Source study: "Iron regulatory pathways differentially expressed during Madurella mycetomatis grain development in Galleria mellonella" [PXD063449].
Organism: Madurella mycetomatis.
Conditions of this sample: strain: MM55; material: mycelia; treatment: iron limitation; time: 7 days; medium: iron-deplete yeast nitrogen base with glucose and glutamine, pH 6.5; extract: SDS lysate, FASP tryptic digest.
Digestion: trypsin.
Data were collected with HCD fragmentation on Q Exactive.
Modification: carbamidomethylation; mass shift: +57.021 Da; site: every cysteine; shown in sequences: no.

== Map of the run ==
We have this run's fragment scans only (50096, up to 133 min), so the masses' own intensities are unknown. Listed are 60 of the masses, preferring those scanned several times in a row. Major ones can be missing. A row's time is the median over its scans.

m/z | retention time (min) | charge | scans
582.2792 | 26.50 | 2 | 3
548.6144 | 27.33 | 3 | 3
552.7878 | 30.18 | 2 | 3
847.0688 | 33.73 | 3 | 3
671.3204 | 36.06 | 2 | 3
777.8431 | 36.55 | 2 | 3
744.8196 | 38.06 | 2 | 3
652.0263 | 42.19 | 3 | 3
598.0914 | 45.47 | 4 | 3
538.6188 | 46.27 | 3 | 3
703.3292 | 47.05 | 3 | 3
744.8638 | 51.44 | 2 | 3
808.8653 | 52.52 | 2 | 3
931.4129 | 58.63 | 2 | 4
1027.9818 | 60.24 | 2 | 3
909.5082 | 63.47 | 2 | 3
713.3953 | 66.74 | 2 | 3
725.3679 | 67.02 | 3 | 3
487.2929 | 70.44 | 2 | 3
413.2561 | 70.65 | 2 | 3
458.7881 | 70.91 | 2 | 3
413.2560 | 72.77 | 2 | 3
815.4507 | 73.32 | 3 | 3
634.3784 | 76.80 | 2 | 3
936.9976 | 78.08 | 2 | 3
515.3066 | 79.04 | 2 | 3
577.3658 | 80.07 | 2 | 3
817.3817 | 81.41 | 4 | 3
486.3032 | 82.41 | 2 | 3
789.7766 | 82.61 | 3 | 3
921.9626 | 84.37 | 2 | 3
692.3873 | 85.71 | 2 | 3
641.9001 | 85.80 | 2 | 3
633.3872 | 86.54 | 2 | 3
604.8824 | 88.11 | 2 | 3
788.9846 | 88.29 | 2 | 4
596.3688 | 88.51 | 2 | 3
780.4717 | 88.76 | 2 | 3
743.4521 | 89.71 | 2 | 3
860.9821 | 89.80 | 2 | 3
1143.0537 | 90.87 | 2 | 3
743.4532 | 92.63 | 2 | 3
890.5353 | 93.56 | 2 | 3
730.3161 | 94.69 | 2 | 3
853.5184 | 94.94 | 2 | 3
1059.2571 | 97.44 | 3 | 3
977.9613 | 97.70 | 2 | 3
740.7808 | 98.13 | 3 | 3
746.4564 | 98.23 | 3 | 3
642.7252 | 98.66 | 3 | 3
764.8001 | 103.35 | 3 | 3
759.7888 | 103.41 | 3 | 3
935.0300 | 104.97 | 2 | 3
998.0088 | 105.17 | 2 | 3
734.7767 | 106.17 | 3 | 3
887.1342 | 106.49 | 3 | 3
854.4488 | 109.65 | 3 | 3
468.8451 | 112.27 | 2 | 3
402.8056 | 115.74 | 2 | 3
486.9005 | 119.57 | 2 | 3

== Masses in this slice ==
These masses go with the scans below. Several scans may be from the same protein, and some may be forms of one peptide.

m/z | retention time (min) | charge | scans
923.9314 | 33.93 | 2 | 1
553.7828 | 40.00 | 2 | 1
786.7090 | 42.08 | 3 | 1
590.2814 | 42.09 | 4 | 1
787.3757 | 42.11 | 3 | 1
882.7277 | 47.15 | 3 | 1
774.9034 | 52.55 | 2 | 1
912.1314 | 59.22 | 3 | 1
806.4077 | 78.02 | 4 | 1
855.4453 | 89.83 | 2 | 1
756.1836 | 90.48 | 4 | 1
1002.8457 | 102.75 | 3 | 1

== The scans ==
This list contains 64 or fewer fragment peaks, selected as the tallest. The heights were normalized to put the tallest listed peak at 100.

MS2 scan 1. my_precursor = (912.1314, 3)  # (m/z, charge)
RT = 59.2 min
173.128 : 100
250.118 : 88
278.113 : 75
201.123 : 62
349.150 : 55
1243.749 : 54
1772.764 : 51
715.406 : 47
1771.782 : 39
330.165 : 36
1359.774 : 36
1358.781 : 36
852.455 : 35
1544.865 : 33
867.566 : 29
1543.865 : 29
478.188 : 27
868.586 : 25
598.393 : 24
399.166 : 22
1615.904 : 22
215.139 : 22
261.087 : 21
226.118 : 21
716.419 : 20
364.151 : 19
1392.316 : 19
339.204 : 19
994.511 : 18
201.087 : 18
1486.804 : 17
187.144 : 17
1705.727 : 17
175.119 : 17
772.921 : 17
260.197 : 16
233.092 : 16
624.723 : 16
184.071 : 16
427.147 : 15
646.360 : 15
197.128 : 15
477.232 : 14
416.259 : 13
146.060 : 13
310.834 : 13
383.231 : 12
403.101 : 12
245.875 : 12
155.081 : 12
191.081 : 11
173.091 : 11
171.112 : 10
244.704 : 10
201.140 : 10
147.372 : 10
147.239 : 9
Match: NYAELGVEDEAGQDGGYVLRPQLIK [90%]
Fragment matches: 187.144 y3++, 250.118 a2, 260.197 y2, 261.087 b2-NH3, 278.113 b2, 339.204 int PQL, 349.150 b3, 364.151 int YAE, 477.232 int YAEL, 478.188 b4, 598.393 y5, 867.566 y7, 994.511 y18++, 1243.749 y11, 1358.781 y12, 1359.774 y12 iso1, 1543.865 y14, 1544.865 y14 iso1

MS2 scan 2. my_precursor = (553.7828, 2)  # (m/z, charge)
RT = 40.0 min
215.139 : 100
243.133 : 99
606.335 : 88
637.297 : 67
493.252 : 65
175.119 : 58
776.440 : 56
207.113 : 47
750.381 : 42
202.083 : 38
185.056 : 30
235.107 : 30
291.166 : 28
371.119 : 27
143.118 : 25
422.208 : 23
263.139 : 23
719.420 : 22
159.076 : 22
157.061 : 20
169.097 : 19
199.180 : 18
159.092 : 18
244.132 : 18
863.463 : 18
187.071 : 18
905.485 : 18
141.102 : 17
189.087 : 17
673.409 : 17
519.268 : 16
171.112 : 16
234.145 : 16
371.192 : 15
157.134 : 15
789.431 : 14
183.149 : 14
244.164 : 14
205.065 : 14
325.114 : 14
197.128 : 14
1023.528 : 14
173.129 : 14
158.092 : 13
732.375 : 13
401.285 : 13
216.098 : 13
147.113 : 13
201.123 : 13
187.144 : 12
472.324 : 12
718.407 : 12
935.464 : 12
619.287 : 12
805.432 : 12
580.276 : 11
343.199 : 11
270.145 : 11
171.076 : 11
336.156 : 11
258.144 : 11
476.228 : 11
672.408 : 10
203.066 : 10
Match: SNEGILGFNR [99%]
Fragment matches: 158.092 y1-NH3, 175.119 y1, 185.056 b2-NH3, 202.083 b2, 371.119 b4-NH3, 476.228 y4-NH3, 493.252 y4, 606.335 y5, 719.420 y6, 776.440 y7, 905.485 y8

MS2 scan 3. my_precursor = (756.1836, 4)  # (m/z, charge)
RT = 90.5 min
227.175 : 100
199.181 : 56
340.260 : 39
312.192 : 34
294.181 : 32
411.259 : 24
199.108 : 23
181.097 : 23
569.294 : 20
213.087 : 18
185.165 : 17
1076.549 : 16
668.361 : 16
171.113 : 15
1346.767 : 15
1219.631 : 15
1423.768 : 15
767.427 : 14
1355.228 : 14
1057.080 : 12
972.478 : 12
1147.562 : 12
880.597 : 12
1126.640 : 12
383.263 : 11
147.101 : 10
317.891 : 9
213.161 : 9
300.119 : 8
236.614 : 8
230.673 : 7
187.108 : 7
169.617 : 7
Match: ILLVPTIVPDIKDVVSVAAGTDHSFAITK picked at isotope +2 [60%]
Fragment matches: 199.181 a2, 227.175 b2, 294.181 int PTI-H2O, 312.192 int PTI, 340.260 b3, 411.259 int LVPT, 569.294 int PDIKD, 668.361 int PDIKDV, 1076.549 y10, 1147.562 y11

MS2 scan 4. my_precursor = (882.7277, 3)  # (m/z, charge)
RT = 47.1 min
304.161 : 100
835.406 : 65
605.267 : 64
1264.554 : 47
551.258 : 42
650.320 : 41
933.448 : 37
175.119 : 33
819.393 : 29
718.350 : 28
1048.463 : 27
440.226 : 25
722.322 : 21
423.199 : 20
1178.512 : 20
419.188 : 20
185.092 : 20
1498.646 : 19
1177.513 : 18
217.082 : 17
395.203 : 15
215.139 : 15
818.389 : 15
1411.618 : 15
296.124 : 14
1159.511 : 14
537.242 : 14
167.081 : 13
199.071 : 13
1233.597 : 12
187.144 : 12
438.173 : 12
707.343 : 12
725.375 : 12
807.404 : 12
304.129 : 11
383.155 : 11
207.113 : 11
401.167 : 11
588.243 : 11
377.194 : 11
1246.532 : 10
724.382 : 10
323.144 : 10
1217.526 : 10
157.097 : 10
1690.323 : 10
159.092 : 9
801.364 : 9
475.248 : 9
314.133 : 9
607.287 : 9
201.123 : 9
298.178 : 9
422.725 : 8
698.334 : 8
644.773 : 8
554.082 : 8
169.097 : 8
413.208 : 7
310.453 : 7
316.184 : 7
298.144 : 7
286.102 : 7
Match: IDGHQVGQPSESFSEDNTIWDER [99%]
Fragment matches: 157.097 int VG, 159.092 imm(W), 167.081 int PS-H2O, 175.119 y1, 185.092 int PS, 187.144 int TI-CO, 199.071 int SE-H2O, 201.123 a2, 215.139 int TI, 217.082 int SE, 296.124 int PSE-H2O, 304.161 y2, 314.133 int PSE, 323.144 int GHQ, 395.203 a4, 401.167 int PSES, 419.188 y3, 423.199 b4, 438.173 int DGHQ, 551.258 b5, 588.243 y4-NH3, 605.267 y4, 650.320 b6, 707.343 b7, 718.350 y5, 818.389 b8-NH3, 819.393 y6, 835.406 b8, 933.448 y7, 1048.463 y8, 1159.511 y9-H2O, 1177.513 y9, 1178.512 y9 iso1, 1246.532 y10-H2O, 1264.554 y10, 1411.618 y11, 1498.646 y12

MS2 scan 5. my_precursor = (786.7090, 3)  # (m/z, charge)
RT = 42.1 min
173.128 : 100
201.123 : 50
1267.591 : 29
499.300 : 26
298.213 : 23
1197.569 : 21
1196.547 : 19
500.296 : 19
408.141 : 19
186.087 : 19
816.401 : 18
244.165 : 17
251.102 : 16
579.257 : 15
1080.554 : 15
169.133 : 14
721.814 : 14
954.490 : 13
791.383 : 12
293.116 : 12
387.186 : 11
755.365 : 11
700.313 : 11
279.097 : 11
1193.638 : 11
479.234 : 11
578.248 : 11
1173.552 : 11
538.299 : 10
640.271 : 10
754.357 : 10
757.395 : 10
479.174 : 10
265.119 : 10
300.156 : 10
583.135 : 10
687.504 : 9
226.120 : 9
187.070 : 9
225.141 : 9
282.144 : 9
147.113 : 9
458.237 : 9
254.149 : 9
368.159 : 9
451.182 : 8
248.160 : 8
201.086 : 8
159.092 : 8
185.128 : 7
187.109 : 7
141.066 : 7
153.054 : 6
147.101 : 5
Match: SLADYEVAEIAGGEHHSLACTK [90%]
Fragment matches: 147.113 y1, 173.128 a2, 186.087 int AGG, 201.123 b2, 244.165 a3, 248.160 y2, 254.149 b3-H2O, 300.156 int LAD, 387.186 b4, 408.141 int DYE, 479.174 int ADYE, 479.234 y4, 755.365 y14++, 816.401 y7, 1196.547 y11, 1267.591 y12

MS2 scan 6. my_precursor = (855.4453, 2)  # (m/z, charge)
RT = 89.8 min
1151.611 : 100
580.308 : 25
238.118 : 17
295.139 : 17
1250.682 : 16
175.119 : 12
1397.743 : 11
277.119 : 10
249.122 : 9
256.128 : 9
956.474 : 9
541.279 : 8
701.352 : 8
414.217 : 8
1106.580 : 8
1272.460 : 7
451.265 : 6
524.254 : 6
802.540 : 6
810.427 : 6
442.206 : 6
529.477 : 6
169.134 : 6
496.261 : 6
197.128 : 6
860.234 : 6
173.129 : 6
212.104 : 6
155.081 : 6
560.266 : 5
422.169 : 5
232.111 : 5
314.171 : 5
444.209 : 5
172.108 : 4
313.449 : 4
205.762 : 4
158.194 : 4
Match: GPGTFVPVFLDELYR [99%]
Fragment matches: 155.081 b2, 169.134 int VP-CO, 175.119 y1, 197.128 int VP, 212.104 b3, 238.118 int PGT-H2O, 249.122 int TF, 256.128 int PGT, 295.139 b4-H2O, 442.206 b5-H2O, 451.265 y3, 541.279 b6-H2O, 580.308 y4, 701.352 int PVFLDE, 1151.611 y9, 1250.682 y10, 1397.743 y11

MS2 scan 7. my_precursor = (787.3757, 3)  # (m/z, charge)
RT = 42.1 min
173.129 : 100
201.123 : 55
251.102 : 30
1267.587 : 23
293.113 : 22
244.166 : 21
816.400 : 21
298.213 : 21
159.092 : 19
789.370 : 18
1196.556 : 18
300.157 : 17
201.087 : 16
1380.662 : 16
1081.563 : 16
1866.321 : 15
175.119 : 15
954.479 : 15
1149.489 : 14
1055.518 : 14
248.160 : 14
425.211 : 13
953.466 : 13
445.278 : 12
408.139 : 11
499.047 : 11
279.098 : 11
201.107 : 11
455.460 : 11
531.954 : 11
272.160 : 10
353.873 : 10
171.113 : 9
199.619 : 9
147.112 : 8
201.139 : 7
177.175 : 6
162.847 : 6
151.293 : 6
Match: SLADYEVAEIAGGEHHSLACTK picked at isotope +2 [90%]
Fragment matches: 147.112 y1, 171.113 int VA, 173.129 a2, 201.087 int AE, 201.123 b2, 244.166 a3, 248.160 y2, 251.102 int DY-CO, 272.160 b3, 279.098 int DY, 293.113 int YE, 300.157 int LAD, 408.139 int DYE, 816.400 y7, 953.466 y8, 1196.556 y11, 1267.587 y12, 1380.662 y13

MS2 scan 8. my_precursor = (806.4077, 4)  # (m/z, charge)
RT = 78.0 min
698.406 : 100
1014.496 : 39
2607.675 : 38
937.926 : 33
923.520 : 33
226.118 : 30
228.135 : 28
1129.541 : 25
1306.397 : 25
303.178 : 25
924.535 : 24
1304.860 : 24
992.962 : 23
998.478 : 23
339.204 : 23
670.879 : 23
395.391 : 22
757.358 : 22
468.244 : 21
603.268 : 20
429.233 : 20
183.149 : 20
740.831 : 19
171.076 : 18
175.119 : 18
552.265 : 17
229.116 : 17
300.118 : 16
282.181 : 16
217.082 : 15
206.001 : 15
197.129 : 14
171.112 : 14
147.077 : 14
Match: KVDELLPQLEALSTEVQEADKEYQYQR [90%]
Fragment matches: 175.119 y1, 303.178 y2, 339.204 int LPQ, 468.244 int PQLE, 698.406 b6, 757.358 y5, 923.520 b8, 1014.496 y7, 1129.541 y8

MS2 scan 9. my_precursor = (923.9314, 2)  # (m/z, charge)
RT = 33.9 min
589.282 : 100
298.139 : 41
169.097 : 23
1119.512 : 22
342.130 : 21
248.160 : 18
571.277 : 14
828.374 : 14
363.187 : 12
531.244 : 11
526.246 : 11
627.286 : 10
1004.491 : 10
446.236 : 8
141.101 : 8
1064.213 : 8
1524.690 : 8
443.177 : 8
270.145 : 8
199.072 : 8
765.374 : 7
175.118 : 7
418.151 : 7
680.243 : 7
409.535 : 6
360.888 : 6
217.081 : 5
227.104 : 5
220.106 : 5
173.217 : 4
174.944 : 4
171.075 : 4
Match: ESTPAEIDTSNIPEDTK [90%]
Fragment matches: 141.101 int PA-CO, 169.097 int PA, 199.072 b2-H2O, 217.081 b2, 227.104 int PE, 248.160 y2, 270.145 int TPA, 298.139 int PAE, 342.130 int PED, 363.187 y3, 443.177 int PEDT, 526.246 int PAEID, 571.277 y5-H2O, 589.282 y5, 765.374 y14++, 1004.491 y9, 1119.512 y10

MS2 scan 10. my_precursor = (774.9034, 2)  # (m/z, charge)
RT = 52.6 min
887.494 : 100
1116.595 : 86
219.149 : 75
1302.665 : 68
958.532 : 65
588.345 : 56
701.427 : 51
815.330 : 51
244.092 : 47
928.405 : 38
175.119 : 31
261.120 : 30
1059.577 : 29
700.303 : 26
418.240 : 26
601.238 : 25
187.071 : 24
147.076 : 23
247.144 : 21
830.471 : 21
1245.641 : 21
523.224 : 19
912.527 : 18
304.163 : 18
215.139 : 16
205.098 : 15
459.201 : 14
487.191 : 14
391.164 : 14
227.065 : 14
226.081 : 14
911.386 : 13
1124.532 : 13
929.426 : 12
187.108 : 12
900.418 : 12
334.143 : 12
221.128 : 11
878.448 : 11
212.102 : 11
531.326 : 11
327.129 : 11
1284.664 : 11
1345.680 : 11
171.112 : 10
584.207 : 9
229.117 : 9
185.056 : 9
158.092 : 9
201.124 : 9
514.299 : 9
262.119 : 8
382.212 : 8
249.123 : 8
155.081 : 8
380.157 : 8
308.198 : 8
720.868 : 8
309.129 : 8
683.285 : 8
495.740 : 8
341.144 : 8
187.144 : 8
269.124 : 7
Match: VFGEGTAGELGLGSVR [99%]
Fragment matches: 158.092 y1-NH3, 171.112 int LG, 175.119 y1, 187.071 int GE, 187.108 int SV, 205.098 int FG, 219.149 a2, 226.081 int GEG-H2O, 244.092 int GEG, 247.144 b2, 304.163 b3, 391.164 int FGEG, 418.240 y4, 514.299 y5-NH3, 531.326 y5, 588.345 y6, 701.427 y7, 830.471 y8, 887.494 y9, 958.532 y10, 1059.577 y11, 1116.595 y12, 1245.641 y13, 1284.664 y14-H2O, 1302.665 y14

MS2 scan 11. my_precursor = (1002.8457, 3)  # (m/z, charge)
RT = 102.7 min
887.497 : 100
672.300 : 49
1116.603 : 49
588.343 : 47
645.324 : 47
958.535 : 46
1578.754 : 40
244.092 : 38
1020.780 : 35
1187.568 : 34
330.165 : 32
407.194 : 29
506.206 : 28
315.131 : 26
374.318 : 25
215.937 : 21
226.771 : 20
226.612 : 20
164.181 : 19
Against scan 10, this peptide measures about 1457.72 Da heavier. Shared peaks include scan 10's y6, y9, y10 and y12.
Match: VINEAPTQVMDIFVFGEGTAGELGLGSVR [60%]
Fragment matches: 244.092 int GEG, 315.131 int NEA, 588.343 y6, 672.300 int PTQVMD, 887.497 y9, 958.535 y10, 1116.603 y12

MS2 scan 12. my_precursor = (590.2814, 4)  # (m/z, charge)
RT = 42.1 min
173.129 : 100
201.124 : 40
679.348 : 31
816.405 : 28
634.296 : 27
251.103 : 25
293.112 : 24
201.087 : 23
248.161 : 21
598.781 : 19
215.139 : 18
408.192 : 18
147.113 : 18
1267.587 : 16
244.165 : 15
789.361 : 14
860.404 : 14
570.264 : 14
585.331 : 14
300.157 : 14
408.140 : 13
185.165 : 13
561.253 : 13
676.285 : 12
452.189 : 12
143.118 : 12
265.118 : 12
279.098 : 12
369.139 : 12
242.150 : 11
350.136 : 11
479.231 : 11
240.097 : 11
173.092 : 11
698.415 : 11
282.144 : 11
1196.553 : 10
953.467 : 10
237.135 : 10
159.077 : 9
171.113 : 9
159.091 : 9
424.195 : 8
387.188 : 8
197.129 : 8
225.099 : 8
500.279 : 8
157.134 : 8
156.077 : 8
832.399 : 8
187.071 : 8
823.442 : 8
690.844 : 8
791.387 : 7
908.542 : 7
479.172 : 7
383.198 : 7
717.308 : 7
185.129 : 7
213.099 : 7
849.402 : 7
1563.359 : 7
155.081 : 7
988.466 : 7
Same neutral mass as scan 5, in a different charge state and at about the same time. The peaks in common include scan 5's b2, b4, y1, y2, y4, y7, y11 and y12.
Match: SLADYEVAEIAGGEHHSLACTK [99%]
Fragment matches: 143.118 int VA-CO, 147.113 y1, 157.134 int LA-CO, 159.077 int AD-CO, 171.113 int VA, 173.092 int AE-CO, 173.129 a2, 185.129 int LA, 187.071 int AD, 201.087 int AE, 201.124 b2, 225.099 int HS, 242.150 int IAG, 244.165 a3, 248.161 y2, 251.103 int DY-CO, 265.118 int YE-CO, 279.098 int DY, 293.112 int YE, 300.157 int LAD, 350.136 int ADY, 387.188 b4, 408.140 int DYE, 408.192 y3, 479.231 y4, 561.253 y10-H2O++, 570.264 y10++, 598.781 y11++, 634.296 y12++, 679.348 y6, 690.844 y13++, 816.405 y7, 849.402 b8, 953.467 y8, 1196.553 y11, 1267.587 y12

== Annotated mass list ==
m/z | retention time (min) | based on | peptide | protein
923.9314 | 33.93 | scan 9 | ESTPAEIDTSNIPEDTK | Protein pim1 (A0A175W150)
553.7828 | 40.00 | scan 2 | SNEGILGFNR | Protein pim1 (A0A175W150)
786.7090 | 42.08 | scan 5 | SLADYEVAEIAGGEHHSLACTK | Protein pim1 (A0A175W150)
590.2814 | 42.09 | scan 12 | SLADYEVAEIAGGEHHSLACTK | Protein pim1 (A0A175W150)
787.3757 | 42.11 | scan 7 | SLADYEVAEIAGGEHHSLACTK picked at isotope +2 | Protein pim1 (A0A175W150)
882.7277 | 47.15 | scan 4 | IDGHQVGQPSESFSEDNTIWDER | Protein pim1 (A0A175W150)
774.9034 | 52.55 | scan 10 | VFGEGTAGELGLGSVR | Protein pim1 (A0A175W150)
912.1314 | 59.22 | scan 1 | NYAELGVEDEAGQDGGYVLRPQLIK | Protein pim1 (A0A175W150)
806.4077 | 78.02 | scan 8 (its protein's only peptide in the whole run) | KVDELLPQLEALSTEVQEADKEYQYQR | ADP-ribosylation factor GTPase-activating protein (A0A175W2C6) (rests on one peptide)
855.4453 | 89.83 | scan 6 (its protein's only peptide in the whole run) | GPGTFVPVFLDELYR | Thiamine biosynthetic bifunctional enzyme (A0A175VT32) (rests on one peptide)
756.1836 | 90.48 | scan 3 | ILLVPTIVPDIKDVVSVAAGTDHSFAITK picked at isotope +2 (uncertain) | Protein pim1 (A0A175W150), if the peptide is right
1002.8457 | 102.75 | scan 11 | VINEAPTQVMDIFVFGEGTAGELGLGSVR (uncertain) | Protein pim1 (A0A175W150), if the peptide is right

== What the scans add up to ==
- Scans 1, 2, 4, 5, 7, 9, 10 and 12: 6 peptides of Protein pim1 (MMYC01_206576, A0A175W150). These scans cover residues 177-192, 276-292, 320-329, 429-475 and 485-507 of its 678 residues. Scans 3 and 11 may belong here too.